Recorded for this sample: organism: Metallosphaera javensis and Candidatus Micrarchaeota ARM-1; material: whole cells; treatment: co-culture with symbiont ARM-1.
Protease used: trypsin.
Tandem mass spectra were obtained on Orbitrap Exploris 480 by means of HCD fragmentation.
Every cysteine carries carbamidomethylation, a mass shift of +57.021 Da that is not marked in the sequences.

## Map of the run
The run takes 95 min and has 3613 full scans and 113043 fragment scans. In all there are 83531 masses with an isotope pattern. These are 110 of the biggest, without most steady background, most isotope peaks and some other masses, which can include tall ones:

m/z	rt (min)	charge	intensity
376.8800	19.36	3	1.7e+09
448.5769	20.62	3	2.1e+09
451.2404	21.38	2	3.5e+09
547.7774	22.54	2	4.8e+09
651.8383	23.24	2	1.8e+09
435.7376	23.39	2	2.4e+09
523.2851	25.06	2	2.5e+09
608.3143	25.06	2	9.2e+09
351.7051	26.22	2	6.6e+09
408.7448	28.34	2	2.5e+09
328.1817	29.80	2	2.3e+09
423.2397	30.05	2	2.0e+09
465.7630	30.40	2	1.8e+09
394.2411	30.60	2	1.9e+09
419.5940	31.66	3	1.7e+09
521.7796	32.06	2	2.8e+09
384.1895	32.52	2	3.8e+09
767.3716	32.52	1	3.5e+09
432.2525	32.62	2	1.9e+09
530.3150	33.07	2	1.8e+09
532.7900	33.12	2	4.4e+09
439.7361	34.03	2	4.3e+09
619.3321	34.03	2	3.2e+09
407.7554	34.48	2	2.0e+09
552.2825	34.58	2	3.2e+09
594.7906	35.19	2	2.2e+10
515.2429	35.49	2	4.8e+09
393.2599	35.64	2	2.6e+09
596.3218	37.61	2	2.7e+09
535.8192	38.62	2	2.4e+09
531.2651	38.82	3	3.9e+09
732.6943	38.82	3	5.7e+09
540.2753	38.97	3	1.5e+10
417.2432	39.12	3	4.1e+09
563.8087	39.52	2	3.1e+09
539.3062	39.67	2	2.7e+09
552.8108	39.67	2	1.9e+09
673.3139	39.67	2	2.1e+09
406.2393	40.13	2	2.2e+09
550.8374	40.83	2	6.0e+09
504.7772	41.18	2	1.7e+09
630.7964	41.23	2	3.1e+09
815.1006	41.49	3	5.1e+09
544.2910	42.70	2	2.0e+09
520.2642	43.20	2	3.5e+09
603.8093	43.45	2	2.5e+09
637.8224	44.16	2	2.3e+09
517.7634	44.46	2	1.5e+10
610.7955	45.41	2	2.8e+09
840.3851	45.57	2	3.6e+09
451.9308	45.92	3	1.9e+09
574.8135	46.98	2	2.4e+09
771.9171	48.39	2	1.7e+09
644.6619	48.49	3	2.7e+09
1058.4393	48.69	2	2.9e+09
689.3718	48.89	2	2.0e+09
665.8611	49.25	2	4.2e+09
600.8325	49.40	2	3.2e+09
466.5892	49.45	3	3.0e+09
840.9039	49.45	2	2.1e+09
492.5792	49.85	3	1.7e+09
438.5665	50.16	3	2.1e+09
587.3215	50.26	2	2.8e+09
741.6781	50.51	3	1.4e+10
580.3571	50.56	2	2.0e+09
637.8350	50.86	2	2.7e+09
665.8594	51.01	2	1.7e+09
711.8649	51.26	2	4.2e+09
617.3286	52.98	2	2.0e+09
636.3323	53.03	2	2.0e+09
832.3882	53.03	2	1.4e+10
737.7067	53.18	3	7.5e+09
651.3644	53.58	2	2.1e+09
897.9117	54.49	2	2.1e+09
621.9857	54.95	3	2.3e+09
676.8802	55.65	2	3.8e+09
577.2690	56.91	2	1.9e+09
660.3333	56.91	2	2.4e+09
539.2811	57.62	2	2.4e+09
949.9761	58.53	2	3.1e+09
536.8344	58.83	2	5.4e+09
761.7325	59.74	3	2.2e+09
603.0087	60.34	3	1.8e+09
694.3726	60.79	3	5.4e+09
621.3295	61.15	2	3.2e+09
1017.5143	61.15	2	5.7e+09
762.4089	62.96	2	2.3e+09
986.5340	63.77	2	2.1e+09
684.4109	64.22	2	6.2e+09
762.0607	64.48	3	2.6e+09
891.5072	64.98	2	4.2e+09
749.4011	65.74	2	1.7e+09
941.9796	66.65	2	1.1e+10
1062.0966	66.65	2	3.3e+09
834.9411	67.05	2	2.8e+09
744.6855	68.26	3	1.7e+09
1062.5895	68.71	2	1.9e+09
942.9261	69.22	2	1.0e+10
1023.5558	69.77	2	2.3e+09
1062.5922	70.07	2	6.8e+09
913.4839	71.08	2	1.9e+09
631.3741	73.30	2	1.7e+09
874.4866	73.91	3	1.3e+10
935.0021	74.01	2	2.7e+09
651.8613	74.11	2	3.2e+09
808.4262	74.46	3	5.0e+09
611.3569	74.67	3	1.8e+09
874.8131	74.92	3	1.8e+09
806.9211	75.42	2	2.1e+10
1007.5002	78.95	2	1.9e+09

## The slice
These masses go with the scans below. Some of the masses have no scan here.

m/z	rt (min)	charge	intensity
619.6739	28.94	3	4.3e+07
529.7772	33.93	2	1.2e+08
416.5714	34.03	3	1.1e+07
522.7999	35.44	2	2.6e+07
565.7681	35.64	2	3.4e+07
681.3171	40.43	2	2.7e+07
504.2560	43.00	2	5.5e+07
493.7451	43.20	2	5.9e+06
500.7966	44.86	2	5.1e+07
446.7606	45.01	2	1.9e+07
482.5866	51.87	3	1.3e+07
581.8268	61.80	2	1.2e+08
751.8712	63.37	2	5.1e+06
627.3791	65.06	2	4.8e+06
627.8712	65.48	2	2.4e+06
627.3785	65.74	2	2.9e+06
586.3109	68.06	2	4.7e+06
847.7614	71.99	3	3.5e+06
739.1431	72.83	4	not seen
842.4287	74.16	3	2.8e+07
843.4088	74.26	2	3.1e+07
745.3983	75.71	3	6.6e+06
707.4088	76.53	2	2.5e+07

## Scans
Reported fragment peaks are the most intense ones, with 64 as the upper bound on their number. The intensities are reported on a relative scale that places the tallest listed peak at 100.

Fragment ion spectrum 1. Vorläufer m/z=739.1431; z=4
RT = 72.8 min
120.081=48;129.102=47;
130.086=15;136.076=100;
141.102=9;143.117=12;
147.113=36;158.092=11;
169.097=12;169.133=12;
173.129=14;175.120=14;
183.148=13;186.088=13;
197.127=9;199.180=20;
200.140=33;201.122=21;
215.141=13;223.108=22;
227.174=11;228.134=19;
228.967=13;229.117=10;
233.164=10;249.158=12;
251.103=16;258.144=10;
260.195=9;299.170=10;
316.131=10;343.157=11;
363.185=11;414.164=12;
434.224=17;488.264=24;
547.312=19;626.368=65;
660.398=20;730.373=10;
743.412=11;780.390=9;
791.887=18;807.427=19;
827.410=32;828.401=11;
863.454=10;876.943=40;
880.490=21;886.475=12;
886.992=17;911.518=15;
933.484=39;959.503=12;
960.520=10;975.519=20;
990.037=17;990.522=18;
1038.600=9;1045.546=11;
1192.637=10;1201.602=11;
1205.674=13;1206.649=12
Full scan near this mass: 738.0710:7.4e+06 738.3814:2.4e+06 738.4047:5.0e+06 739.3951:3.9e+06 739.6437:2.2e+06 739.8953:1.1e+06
Matched peaks: immonium Y (136.076) | immonium F (120.081) | y1-H2O (129.102) | b15++ (876.943) | b16++ (933.484) | y1 (147.113) | int. NI-CO (200.140) | b14++ (827.410) | y9++ (488.264) | a2 (223.108) | y6 (660.398) | int. IL-CO (199.180) | y9 (975.519) | y5 (547.312) | y7 (807.427) | int. NI (228.134) | b13++ (791.887) | b17++ (990.037) | y4 (434.224) | b2 (251.103) | y1-NH3 (130.086) | y9-CH4SO (911.518) | int. PA (169.097) | b3 (414.164) | int. IL (227.174) | y3 (363.185) | b10 (1201.602) | y2-H2O (258.144) | int. PAM[+15.9949] (316.131) | int. PA-CO (141.102)
Top hit: SYYFIGKDNIPFHAVILPAM[+15.9949]LLASEK (prob. 99%)

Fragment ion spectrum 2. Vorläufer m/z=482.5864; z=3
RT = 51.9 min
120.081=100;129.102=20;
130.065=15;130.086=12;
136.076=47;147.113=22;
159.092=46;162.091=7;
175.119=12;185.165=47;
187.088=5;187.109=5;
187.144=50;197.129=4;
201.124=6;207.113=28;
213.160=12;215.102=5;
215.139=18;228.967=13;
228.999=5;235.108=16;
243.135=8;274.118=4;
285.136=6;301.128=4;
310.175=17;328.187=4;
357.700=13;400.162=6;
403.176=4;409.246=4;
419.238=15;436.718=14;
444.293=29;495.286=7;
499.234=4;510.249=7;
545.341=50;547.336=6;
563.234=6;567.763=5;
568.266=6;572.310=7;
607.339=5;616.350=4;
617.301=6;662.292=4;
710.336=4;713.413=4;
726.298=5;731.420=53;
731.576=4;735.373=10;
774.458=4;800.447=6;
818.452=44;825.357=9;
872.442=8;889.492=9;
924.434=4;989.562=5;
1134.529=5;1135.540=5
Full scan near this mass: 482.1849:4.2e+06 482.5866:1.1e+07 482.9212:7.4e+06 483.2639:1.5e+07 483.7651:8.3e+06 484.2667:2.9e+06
Matched peaks: immonium F (120.081) | a2 (185.165) | immonium Y (136.076) | y1 (147.113) | y1-H2O (129.102) | y2 (310.175) | y6++ (436.718) | b2 (213.160) | y1-NH3 (130.086) | y5 (735.373) | y6 (872.442) | y4 (572.310) | y7++ (510.249) | int. DFH (400.162) | y9++ (617.301) | y8++ isotope (568.266) | y8 isotope (1135.540) | y8 (1134.529) | y8++ (567.763) | y3 (409.246) | int. LVD (328.187) | int. VDFH (499.234)
Top hit: VLVDFHYYVYK (prob. 99%)
Likely also present: TIELVDNLKPFR (3+), giving y1 (175.119) | b2 (215.139) | y3 (419.238) | y4 (547.336) | y6 (774.458) | y7 (889.492)

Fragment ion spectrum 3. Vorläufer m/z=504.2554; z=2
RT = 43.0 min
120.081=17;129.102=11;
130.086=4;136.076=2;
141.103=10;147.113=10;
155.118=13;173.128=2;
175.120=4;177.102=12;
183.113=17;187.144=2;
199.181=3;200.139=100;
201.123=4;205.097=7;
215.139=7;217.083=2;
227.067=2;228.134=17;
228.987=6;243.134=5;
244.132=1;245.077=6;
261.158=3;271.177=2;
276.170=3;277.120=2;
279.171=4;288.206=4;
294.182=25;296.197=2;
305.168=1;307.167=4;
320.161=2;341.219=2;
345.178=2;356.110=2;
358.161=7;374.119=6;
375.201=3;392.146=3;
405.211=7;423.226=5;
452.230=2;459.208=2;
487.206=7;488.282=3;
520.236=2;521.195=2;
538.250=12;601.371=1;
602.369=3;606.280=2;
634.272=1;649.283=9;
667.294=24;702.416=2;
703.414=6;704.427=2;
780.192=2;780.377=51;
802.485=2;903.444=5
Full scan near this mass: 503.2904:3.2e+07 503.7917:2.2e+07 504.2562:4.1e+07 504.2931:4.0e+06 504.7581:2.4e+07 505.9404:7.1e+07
Matched peaks: a2 (200.139) | y6 (780.377) | y2 (294.182) | y5 (667.294) | immonium F (120.081) | b2 (228.134) | y4 (538.250) | y1-H2O (129.102) | y1 (147.113) | y5-H2O (649.283) | int. IEDE (487.206) | y3-H2O (405.211) | int. IE-CO (215.139) | int. IED (358.161) | int. EDE (374.119) | int. ED (245.077) | y3 (423.226) | int. IE (243.134) | y1-NH3 (130.086) | y2-H2O (276.170) | int. DEF (392.146) | int. EDE-H2O (356.110) | int. ED-CO (217.083) | int. EF (277.120) | y4-H2O (520.236) | b3 (341.219) | int. ED-H2O (227.067)
Top hit: NLIEDEFK (prob. 95%)

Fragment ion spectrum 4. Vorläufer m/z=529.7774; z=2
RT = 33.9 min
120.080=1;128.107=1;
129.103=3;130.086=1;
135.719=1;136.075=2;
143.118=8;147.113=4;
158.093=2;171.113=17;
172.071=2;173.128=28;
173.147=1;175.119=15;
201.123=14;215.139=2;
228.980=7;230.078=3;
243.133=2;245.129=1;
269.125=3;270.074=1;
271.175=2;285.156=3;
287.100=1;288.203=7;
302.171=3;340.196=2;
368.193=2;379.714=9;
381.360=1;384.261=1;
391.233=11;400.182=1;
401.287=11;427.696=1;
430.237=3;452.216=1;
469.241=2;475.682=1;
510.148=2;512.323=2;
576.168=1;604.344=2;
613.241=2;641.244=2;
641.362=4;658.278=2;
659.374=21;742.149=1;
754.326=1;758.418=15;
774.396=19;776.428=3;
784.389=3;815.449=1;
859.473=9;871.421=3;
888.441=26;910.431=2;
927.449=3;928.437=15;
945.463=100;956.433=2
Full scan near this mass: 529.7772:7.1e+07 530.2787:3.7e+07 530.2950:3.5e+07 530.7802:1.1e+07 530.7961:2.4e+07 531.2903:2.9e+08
Matched peaks: y8 (945.463) | y7 (888.441) | y5 (659.374) | y6 (774.396) | b2 (171.113) | y8-NH3 (928.437) | y1 (175.119) | y3 (401.287) | a2 (143.118) | y2 (288.203) | y5-H2O (641.362) | y7-NH3 (871.421) | y8-H2O (927.449) | b3 (285.156) | int. ND (230.078) | int. EL-CO (215.139) | y1-NH3 (158.093) | y4-H2O (512.323) | int. GN (172.071) | b6-NH3 (641.244) | y2-NH3 (271.175) | int. EL (243.133) | b4 (400.182) | y3-NH3 (384.261) | b7-NH3 (754.326) | int. GND (287.100)
Top hit: IGNDEELLR (prob. 99%)

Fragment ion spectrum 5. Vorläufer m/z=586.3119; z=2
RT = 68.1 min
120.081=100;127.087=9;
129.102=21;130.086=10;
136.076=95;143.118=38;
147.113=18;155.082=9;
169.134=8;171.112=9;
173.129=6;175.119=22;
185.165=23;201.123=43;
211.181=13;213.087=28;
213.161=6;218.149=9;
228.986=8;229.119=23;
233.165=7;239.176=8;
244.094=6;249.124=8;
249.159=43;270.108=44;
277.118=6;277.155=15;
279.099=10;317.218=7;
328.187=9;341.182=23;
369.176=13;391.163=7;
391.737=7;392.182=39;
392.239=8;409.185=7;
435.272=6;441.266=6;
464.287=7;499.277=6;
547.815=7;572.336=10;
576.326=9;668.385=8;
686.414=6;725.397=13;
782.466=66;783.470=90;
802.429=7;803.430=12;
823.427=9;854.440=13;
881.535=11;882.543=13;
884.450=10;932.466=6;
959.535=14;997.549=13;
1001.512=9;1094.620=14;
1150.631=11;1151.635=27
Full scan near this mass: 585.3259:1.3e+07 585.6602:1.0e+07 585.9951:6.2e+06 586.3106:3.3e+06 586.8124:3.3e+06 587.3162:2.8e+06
Matched peaks: immonium F (120.081) | y2-NH3 (201.123) | a2 (143.118) | y1-H2O (129.102) | y1 (147.113) | y7 (854.440) | y6 (725.397) | y1-NH3 (130.086) | y8 (1001.512) | y2 (218.149) | b2 (171.112) | int. NFF (409.185) | y3 (317.218) | int. FEN (391.163) | y4 (464.287)
Top hit: GLFENFFVAK (prob. 95%)

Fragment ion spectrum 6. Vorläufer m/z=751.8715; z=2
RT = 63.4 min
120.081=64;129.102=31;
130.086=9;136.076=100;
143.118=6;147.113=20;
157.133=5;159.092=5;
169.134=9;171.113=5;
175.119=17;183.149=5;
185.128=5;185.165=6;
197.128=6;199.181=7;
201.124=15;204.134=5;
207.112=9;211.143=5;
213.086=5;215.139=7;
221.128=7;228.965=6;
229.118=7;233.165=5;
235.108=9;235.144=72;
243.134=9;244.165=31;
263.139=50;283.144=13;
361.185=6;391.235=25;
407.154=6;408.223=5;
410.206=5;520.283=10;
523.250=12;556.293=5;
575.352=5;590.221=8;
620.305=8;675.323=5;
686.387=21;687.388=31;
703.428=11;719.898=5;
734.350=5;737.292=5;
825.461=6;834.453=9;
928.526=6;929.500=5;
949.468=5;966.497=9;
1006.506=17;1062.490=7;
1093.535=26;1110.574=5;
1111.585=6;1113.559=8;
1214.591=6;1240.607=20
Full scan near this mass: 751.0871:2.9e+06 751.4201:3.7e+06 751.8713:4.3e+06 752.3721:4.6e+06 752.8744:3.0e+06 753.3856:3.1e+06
Matched peaks: immonium Y (136.076) | a2 (235.144) | immonium F (120.081) | b2 (263.139) | y2 (244.165) | y1-H2O (129.102) | y11 (1093.535) | y3 (391.235) | y7-NH3 (686.387) | y12 (1240.607) | y1 (147.113) | y10 (1006.506) | y1-NH3 (130.086) | int. FS (235.108) | int. FS-CO (207.112) | y8 (834.453) | int. FSGD (407.154) | y5 (575.352) | int. AI-CO (157.133) | y9 (949.468) | int. AI (185.128) | b3 (410.206)
Top hit: VYFSGDMGAAIFPK (prob. 99%)

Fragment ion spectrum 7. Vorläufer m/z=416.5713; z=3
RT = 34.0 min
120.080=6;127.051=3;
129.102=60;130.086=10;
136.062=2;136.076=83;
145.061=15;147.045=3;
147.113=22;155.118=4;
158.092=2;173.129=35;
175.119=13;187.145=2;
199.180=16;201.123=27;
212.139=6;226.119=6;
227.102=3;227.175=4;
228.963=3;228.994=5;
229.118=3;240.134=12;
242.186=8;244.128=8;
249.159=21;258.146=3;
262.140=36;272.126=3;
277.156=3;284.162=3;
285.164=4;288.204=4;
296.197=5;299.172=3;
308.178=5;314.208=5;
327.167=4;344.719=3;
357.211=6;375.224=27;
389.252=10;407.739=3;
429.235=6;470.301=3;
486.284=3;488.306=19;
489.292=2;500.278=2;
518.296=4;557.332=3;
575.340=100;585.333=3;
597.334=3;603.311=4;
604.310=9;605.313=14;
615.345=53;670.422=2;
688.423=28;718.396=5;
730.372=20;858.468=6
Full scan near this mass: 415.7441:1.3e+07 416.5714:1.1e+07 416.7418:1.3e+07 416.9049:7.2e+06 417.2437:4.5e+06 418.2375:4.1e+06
Matched peaks: immonium Y (136.076) | y5 (615.345) | a2 (249.159) | y6 (730.372) | y1 (175.119) | y3 (389.252) | y7 (858.468) | y5++ (308.178) | y2 (288.204) | y4 (518.296) | b2 (277.156) | y5-H2O (597.334) | int. LLKD (470.301) | y5-H2O++ (299.172) | y8++ (486.284) | y1-NH3 (158.092) | y4-H2O (500.278)
Top hit: YLLKDPETLR (prob. 99%)

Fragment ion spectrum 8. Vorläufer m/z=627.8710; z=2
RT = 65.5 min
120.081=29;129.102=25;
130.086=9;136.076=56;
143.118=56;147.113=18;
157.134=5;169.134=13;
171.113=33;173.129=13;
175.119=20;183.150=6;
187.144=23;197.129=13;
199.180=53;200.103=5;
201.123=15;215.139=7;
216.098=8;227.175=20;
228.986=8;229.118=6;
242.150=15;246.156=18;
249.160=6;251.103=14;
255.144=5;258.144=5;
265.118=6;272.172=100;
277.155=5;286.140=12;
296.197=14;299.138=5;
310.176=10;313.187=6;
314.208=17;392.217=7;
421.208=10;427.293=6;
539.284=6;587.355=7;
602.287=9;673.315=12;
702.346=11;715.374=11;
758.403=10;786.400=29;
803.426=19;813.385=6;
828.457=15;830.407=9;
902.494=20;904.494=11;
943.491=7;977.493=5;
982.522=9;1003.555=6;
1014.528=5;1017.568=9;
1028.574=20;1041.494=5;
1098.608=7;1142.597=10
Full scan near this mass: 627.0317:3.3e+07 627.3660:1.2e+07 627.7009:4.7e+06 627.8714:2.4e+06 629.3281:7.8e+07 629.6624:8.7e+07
Matched peaks: immonium Y (136.076) | a2 (199.180) | y1-H2O (129.102) | b2 (227.175) | y8 (1028.574) | y1 (147.113) | b3 (314.208) | y6 (828.457) | b3-H2O (296.197) | y5 (715.374) | y3-H2O (421.208) | y2 (310.176) | y4 (602.287) | y1-NH3 (130.086) | b4 (427.293)
Top hit: LLSIILYQ[+0.9840]YK (prob. 95%)

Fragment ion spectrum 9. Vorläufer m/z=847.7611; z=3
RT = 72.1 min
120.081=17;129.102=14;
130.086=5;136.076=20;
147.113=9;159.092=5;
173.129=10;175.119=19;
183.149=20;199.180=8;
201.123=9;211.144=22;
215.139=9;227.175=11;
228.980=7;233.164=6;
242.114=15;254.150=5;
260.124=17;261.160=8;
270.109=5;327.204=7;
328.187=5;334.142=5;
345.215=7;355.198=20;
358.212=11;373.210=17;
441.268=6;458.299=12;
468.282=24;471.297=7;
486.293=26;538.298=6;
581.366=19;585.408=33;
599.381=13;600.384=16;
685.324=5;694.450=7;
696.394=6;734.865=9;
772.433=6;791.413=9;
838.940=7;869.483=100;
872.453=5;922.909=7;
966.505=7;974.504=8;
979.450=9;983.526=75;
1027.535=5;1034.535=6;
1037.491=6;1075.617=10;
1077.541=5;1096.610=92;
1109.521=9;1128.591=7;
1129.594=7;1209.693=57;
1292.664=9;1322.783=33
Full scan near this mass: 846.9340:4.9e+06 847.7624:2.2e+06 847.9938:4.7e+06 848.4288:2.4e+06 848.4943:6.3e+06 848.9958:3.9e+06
Matched peaks: b2 (211.144) | a2 (183.149) | immonium F (120.081) | y1-H2O (129.102) | y15++ (979.450) | y17++ (1109.521) | y1 (147.113) | y14++ (922.909) | b4 (471.297) | y8 (1037.491) | b14-H2O++ (872.453) | immonium W (159.092) | y1-NH3 (130.086)
Top hit: LPIFIISFENQW[+15.9949]KEENFQDK (prob. 35%); or something unlisted (prob. 65%)

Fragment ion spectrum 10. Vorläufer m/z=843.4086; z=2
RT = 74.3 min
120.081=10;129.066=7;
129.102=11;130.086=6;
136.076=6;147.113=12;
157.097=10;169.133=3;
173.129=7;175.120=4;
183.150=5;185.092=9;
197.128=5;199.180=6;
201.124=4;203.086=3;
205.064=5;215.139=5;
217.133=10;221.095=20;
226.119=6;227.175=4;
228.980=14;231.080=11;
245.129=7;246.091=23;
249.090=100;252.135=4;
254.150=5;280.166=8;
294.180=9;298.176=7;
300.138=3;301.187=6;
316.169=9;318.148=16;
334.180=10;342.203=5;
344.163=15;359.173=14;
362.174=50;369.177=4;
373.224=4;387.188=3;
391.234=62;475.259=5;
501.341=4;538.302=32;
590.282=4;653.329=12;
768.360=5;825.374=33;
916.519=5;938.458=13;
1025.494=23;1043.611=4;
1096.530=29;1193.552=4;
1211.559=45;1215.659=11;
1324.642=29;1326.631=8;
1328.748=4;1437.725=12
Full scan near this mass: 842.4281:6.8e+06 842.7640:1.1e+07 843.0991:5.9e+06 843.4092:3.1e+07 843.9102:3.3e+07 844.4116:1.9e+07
Matched peaks: b2 (249.090) | y3 (391.234) | b3 (362.174) | y11 (1211.559) | y7 (825.374) | y4 (538.302) | y10 (1096.530) | y12 (1324.642) | y9 (1025.494) | a2 (221.095) | b3-H2O (344.163) | y8 (938.458) | y5 (653.329) | y1 (147.113) | y13 (1437.725) | y1-H2O (129.102) | b2-H2O (231.080) | int. FP-CO (217.133) | immonium F (120.081) | a3 (334.180) | y2 (294.180) | b2-CH4SO (185.092) | int. FP (245.129) | b3-CH4SO (298.176) | int. SI-CO (173.129) | int. LL-CO (199.180) | y1-NH3 (130.086) | int. LLD (342.203) | y6 (768.360) | b4 (475.259) | int. TL (215.139) | int. TL-H2O (197.128) | int. SI (201.124) | int. LL (227.175) | b5 (590.282) | y3-H2O (373.224) | y11-H2O (1193.552) | int. LDAS (387.188)
Top hit: M[+15.9949]TLLDASIGDDFPFK (prob. 99%)

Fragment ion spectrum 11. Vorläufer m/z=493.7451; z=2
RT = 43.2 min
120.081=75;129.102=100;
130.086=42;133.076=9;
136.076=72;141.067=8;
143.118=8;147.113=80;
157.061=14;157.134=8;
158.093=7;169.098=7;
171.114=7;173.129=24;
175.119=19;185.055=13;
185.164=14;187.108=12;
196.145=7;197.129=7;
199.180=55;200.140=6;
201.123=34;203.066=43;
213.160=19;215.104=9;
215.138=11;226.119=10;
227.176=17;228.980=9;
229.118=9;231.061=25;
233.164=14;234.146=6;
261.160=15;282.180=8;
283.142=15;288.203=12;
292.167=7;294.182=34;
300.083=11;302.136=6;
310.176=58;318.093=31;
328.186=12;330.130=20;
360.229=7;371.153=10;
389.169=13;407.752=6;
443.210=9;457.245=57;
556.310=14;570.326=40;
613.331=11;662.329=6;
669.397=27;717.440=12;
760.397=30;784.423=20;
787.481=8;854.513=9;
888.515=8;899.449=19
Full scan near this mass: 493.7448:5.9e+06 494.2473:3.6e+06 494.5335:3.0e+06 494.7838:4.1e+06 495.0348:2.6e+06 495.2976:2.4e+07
Matched peaks: y1-H2O (129.102) | y1 (147.113) | immonium F (120.081) | immonium Y (136.076) | y2 (310.176) | y3 (457.245) | b2 (203.066) | y1-NH3 (130.086) | y4 (570.326) | b3 (318.093) | y5 (669.397) | int. DD (231.061) | y6 (784.423) | int. DDV (330.130) | y7 (899.449) | int. VI (213.160) | int. IF (261.160) | int. VI-CO (185.164) | int. IF-CO (233.164) | b2-H2O (185.055) | int. DV-CO (187.108) | int. DVI (328.186) | b3-H2O (300.083) | int. DV (215.104) | int. VIF (360.229) | y2-H2O (292.167)
Top hit: SDDVIFYK (prob. 99%)

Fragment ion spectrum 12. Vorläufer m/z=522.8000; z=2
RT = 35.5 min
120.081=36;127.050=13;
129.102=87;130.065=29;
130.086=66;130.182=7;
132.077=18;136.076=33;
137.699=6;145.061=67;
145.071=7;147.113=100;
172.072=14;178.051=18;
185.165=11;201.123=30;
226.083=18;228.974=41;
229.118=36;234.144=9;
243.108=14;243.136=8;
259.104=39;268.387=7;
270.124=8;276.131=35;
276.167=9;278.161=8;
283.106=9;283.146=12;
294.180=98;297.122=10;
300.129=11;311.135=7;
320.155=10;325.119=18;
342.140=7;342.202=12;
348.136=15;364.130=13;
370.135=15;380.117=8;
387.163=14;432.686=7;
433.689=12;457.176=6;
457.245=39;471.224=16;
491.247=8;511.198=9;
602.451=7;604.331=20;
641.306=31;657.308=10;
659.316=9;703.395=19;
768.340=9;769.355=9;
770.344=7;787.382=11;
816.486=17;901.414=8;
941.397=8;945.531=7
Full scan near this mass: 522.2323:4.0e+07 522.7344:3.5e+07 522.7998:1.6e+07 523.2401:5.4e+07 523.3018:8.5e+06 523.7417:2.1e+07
Matched peaks: y1 (147.113) | y1-H2O (129.102) | y1-NH3 (130.086) | b2 (229.118) | a2 (201.123) | y5 (604.331) | y6 (703.395) | y7 (816.486) | b3 (342.202) | y2 (234.144) | y4 (491.247) | y8 (945.531)
Top hit: VELVLEQSK (prob. 99%)

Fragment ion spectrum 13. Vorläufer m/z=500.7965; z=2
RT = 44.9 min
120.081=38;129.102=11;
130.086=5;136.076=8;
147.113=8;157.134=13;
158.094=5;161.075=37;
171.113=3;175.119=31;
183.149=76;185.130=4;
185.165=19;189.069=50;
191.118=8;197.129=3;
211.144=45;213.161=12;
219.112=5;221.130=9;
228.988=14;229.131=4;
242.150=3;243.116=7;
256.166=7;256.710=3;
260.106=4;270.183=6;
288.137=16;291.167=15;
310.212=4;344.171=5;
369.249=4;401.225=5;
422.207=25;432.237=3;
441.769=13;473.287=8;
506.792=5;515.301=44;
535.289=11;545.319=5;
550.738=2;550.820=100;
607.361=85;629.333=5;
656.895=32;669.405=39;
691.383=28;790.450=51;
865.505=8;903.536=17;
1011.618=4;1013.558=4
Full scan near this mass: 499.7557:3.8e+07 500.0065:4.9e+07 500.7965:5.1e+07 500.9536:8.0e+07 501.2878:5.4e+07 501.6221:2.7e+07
Matched peaks: a2 (183.149) | y8 (790.450) | b2 (211.144) | y7 (691.383) | y4 (422.207) | y9 (903.536) | y3 (291.167) | y5 (535.289) | y1-H2O (129.102) | y1 (147.113) | int. VGV (256.166) | int. LVG (270.183) | int. GVIM (401.225) | y1-NH3 (130.086) | int. LVGV (369.249) | b3 (310.212)
Top hit: PLVGVIMGSK (prob. 99%)

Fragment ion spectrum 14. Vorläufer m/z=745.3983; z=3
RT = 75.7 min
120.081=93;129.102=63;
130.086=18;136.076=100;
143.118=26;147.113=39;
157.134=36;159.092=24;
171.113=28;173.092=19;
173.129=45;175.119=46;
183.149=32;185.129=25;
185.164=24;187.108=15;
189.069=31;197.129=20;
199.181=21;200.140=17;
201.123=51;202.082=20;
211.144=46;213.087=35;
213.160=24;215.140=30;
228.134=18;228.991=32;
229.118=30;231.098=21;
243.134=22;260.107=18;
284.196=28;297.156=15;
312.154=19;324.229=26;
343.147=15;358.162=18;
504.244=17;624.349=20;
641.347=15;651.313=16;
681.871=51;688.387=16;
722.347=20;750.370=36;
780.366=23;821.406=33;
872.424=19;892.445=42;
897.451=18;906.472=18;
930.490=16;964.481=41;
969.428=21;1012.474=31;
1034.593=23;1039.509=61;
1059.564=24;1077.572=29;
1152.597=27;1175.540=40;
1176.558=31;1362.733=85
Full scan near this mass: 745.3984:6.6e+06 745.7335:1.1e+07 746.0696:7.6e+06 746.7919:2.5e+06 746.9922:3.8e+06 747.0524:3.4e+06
Matched peaks: immonium Y (136.076) | immonium F (120.081) | y12 (1362.733) | y9 (1039.509) | y12++ (681.871) | y1 (175.119) | y8 (892.445) | y6 (750.370) | y7 (821.406) | b2 (189.069) | int. IVA (284.196) | y10 (1152.597) | int. PLL (324.229) | b3 (260.107) | b4-H2O (343.147)
Top hit: MGATEIVAVPLLFAAGAHFYR (prob. 99%)

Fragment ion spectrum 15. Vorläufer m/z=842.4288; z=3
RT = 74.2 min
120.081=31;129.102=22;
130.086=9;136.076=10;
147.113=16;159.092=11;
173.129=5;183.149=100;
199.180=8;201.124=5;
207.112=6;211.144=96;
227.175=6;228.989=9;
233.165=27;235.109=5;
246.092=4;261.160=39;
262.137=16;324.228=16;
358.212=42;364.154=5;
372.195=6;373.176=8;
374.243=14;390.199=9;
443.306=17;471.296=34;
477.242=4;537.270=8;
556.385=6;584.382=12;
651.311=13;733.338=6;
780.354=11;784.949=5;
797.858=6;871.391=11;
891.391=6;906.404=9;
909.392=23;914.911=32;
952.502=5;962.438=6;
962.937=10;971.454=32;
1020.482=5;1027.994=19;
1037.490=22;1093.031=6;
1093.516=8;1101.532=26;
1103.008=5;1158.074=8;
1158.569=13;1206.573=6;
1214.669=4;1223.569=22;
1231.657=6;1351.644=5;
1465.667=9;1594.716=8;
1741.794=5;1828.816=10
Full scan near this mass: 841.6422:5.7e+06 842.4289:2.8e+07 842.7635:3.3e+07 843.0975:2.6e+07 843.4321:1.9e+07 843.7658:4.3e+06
Matched peaks: a2 (183.149) | b2 (211.144) | int. PIF (358.212) | int. IF (261.160) | b4 (471.296) | y15++ (971.454) | y14++ (914.911) | immonium F (120.081) | int. IF-CO (233.165) | y17++ (1101.532) | y7 (909.392) | y8 (1037.490) | y9 (1223.569) | y1-H2O (129.102) | y16++ (1027.994) | y2 (262.137) | y1 (147.113) | b3 (324.228) | int. IFI (374.243) | y5 (651.311) | y18++ isotope (1158.569) | b5 (584.382) | y13++ (871.391) | y6 (780.354) | immonium W (159.092) | y15-NH3++ (962.937) | y14 (1828.816) | y11 (1465.667) | y1-NH3 (130.086) | y3 (390.199) | y14-NH3++ (906.404) | int. II-CO (199.180) | y3-NH3 (373.176) | y12 (1594.716) | y18++ (1158.074) | y4 (537.270) | a5 (556.385) | int. SF-CO (207.112) | int. II (227.175) | y7-H2O (891.391) | y12++ (797.858) | y11++ (733.338) | y15-H2O++ (962.438) | int. IS (201.124) | y13 (1741.794) | int. SF (235.109) | int. IS-CO (173.129)
Top hit: LPIFIISFENQWKEENFQDK (prob. 99%)

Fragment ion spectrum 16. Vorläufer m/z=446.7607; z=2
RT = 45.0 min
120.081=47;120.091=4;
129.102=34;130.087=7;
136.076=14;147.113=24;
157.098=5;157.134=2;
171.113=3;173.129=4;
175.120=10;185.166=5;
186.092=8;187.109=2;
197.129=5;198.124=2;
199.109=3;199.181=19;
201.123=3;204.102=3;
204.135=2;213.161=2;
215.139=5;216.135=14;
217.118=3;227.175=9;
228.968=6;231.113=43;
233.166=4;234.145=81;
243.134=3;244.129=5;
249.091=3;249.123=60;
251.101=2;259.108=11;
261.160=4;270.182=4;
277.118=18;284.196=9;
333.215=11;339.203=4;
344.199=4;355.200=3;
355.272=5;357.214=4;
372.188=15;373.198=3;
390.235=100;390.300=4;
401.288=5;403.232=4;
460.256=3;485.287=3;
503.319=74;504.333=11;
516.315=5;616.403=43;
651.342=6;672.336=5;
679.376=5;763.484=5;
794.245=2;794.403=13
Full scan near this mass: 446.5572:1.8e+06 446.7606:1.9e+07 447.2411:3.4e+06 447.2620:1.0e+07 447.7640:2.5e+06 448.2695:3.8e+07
Matched peaks: y4 (390.235) | y2 (234.145) | y5 (503.319) | a2 (249.123) | immonium F (120.081) | y6 (616.403) | y1-H2O (129.102) | y1 (147.113) | int. LL-CO (199.181) | b2 (277.118) | b3-H2O (372.188) | y2-H2O (216.135) | y3 (333.215) | b2-H2O (259.108) | int. LLG (284.196) | int. LL (227.175) | y1-NH3 (130.087) | int. GVS (244.129) | int. GV (157.098) | int. FL-CO (233.166) | int. LGV (270.182) | int. LGVS (357.214) | int. FL (261.160) | y2-NH3 (217.118) | int. LG (171.113) | y4-NH3++ (187.109)
Top hit: EFLLGVSK (prob. 99%)

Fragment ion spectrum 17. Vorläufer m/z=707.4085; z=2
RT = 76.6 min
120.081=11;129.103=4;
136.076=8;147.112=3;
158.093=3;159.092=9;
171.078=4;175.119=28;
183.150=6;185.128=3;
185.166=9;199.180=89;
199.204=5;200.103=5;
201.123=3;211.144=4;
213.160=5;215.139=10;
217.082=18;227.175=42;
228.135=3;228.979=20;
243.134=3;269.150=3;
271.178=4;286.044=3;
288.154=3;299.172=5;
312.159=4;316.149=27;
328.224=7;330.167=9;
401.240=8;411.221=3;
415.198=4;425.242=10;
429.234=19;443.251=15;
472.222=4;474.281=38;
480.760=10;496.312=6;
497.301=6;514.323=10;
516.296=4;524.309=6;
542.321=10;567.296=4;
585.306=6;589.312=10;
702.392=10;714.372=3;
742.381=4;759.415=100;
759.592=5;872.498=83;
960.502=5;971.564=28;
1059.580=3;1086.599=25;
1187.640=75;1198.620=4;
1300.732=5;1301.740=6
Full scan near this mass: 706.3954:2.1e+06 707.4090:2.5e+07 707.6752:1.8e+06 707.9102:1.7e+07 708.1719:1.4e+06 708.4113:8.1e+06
Matched peaks: y6 (759.415) | a2 (199.180) | y7 (872.498) | y10 (1187.640) | b2 (227.175) | y3 (474.281) | y1 (175.119) | y8 (971.564) | int. TDV (316.149) | y9 (1086.599) | int. LTDV (429.234) | int. TD (217.082) | b4 (443.251) | y4 (589.312) | b5 (542.321) | y5 (702.392) | a5 (514.323) | b4-H2O (425.242) | int. LT (215.139) | int. VI-CO (185.166) | int. LTD (330.167) | immonium W (159.092) | b3 (328.224) | b5-H2O (524.309) | y11 isotope (1301.740) | y11 (1300.732) | int. VI (213.160) | int. GLDW (472.222) | y2-NH3 (271.178) | y6-NH3 (742.381) | int. LDW (415.198) | y1-NH3 (158.093)
Top hit: LLTDVIGLDWIR (prob. 70%); or something unlisted (prob. 30%)

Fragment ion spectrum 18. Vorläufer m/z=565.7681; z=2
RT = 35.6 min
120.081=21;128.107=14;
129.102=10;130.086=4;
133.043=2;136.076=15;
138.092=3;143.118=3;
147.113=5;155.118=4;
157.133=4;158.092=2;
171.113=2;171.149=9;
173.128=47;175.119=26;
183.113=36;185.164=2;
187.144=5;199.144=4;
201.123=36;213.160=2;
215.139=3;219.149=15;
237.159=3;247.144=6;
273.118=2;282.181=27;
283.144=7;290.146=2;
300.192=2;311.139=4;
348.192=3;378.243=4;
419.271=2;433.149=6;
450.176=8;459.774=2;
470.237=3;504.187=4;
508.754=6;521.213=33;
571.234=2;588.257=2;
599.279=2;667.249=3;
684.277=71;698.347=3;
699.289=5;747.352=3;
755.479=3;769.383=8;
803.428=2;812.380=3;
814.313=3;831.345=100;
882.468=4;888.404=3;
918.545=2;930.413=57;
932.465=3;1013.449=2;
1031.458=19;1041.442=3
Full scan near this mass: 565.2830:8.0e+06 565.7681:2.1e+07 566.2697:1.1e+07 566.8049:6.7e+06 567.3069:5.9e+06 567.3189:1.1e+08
Matched peaks: y6 (831.345) | y5 (684.277) | y7 (930.413) | a2 (173.128) | b2 (201.123) | b2-H2O (183.113) | y4 (521.213) | b3-H2O (282.181) | y1 (175.119) | immonium F (120.081) | y8 (1031.458) | int. VF-CO (219.149) | immonium Y (136.076) | y3 (450.176) | int. FY-CO (283.144) | int. VF (247.144) | y3-NH3 (433.149) | y4-NH3 (504.187) | int. FY (311.139) | y6-NH3 (814.313) | y5-NH3 (667.249) | int. TVF (348.192) | y2 (290.146) | y2-NH3 (273.118) | y1-NH3 (158.092) | b3 (300.192) | y8-H2O (1013.449) | immonium C(cam) (133.043)
Top hit: VTVFYACDR (prob. 99%)

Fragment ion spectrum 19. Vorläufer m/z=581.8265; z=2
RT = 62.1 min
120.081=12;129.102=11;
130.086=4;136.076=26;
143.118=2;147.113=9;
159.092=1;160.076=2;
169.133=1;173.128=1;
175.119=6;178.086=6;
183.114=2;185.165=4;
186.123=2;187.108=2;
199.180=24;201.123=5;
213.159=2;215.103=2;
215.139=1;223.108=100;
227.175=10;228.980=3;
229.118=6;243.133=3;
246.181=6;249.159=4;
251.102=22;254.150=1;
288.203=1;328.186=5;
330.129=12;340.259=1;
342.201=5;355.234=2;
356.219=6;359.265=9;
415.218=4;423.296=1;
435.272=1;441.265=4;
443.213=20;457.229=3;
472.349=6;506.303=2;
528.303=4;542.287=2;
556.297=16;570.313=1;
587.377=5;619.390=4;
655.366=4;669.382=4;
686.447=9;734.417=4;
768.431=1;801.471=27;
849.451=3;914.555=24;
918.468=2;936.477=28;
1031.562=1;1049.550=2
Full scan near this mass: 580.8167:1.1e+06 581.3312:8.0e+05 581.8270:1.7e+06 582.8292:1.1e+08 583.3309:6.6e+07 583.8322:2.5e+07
Matched peaks: y8 (936.477) | a2 (199.180) | immonium F (120.081) | b2 (227.175) | y1 (175.119) | y5 (619.390) | y6 (734.417) | y7 (849.451) | y9 (1049.550) | y4 (506.303) | y8-H2O (918.468) | y3 (435.272) | y2 (288.203) | y9-H2O (1031.562)
Top hit: LISDDLAFIR (prob. 99%)

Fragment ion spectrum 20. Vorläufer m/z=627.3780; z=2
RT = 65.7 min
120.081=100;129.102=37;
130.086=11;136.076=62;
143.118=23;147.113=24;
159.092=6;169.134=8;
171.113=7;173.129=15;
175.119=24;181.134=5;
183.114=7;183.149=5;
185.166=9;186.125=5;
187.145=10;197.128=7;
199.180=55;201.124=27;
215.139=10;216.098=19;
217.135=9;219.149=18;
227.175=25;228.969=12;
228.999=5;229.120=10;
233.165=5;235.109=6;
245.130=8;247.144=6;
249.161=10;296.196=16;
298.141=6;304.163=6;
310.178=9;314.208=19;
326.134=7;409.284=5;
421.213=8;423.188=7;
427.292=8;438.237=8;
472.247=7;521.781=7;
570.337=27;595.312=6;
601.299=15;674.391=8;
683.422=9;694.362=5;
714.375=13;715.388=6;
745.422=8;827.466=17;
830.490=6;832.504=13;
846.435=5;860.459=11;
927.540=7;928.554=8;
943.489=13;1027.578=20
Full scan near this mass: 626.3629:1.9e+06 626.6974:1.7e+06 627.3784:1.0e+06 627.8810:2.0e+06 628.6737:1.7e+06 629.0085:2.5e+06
Relative to scan 8, this peptide measures about 0.99 Da lighter. Recurring here: scan 8's b2, b3, b4, y1 and y2. Shifted by that mass: that scan's y4 to 601.299, y5 to 714.375, y6 to 827.466, y8 to 1027.578.
Matched peaks: immonium Y (136.076) | a2 (199.180) | y1-H2O (129.102) | b2 (227.175) | y1 (147.113) | y8 (1027.578) | b3 (314.208) | y6 (827.466) | b3-H2O (296.196) | y4 (601.299) | y5 (714.375) | y1-NH3 (130.086) | y2 (310.178) | y3 (438.237) | y3-NH3 (421.213) | b4 (427.292) | b4-H2O (409.284)
Top hit: LLSIILYQYK (prob. 99%)

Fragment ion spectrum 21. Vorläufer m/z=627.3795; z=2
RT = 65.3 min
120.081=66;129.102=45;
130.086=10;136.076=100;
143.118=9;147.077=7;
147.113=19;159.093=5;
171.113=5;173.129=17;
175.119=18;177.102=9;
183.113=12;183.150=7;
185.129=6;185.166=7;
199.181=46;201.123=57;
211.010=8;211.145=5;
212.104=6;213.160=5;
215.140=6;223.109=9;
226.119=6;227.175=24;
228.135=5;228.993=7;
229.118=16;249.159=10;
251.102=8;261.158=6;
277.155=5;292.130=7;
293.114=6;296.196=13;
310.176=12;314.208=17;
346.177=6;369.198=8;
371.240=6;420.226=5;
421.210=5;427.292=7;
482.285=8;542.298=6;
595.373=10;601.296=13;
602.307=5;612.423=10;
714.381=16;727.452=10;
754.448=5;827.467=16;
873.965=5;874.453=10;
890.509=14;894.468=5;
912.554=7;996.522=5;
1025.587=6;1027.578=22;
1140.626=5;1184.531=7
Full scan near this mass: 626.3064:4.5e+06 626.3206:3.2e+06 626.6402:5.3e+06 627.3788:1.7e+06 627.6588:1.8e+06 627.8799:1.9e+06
The same precursor as scan 20 and at about the same time. Shared peaks include scan 20's b3, b4, y1, y2, y4, y5, y6 and y8.
Matched peaks: immonium Y (136.076) | a2 (199.181) | y1-H2O (129.102) | b2 (227.175) | y8 (1027.578) | y1 (147.113) | b3 (314.208) | y6 (827.467) | y5 (714.381) | b3-H2O (296.196) | y4 (601.296) | y2 (310.176) | y1-NH3 (130.086) | b4 (427.292) | y3-NH3 (421.210) | y3-H2O (420.226)
Top hit: LLSIILYQYK (prob. 99%)

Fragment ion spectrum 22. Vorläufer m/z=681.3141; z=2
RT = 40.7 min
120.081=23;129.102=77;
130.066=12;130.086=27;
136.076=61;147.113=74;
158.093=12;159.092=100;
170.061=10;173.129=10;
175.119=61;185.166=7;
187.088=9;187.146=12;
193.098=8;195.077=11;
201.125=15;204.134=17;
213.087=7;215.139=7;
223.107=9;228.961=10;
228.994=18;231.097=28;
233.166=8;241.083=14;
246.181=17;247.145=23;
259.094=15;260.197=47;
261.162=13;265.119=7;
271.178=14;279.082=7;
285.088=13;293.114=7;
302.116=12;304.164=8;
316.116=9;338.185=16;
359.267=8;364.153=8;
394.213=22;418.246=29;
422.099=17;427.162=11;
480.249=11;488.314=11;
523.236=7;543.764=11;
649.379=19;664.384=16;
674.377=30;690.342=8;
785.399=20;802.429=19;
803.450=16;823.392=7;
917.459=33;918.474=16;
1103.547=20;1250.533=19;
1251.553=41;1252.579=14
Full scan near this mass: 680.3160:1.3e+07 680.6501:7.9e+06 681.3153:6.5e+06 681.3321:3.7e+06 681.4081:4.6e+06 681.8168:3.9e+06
Matched peaks: immonium W (159.092) | y1-H2O (129.102) | y1 (147.113) | y8 (917.459) | y6 (674.377) | a2 (231.097) | y1-NH3 (130.086) | y7-NH3 (785.399) | y9 (1103.547) | y7 (802.429) | y2 (246.181) | b2 (259.094) | b2-H2O (241.083) | b3-H2O (427.162) | y4 (488.314) | y9-NH3++ (543.764) | int. GEE (316.116) | y3 (359.267)
Top hit: EEWDQGEEIVK (prob. 99%)

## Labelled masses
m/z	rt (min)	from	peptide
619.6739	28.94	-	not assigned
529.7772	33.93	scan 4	IGNDEELLR
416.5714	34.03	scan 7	YLLKDPETLR
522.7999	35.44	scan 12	VELVLEQSK
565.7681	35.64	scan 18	VTVFYACDR
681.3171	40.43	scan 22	EEWDQGEEIVK
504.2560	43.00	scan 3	NLIEDEFK
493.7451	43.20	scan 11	SDDVIFYK
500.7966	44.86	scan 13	PLVGVIMGSK
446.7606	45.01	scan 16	EFLLGVSK
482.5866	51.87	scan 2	VLVDFHYYVYK
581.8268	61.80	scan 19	LISDDLAFIR
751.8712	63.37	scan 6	VYFSGDMGAAIFPK
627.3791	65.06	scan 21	LLSIILYQYK
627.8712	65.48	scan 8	LLSIILYQ[+0.9840]YK
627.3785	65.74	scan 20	LLSIILYQYK
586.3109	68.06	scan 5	GLFENFFVAK
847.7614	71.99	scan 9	LPIFIISFENQW[+15.9949]KEENFQDK (only a guess)
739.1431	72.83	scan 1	SYYFIGKDNIPFHAVILPAM[+15.9949]LLASEK
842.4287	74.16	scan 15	LPIFIISFENQWKEENFQDK
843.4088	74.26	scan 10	M[+15.9949]TLLDASIGDDFPFK
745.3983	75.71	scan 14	MGATEIVAVPLLFAAGAHFYR
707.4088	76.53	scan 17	LLTDVIGLDWIR (uncertain)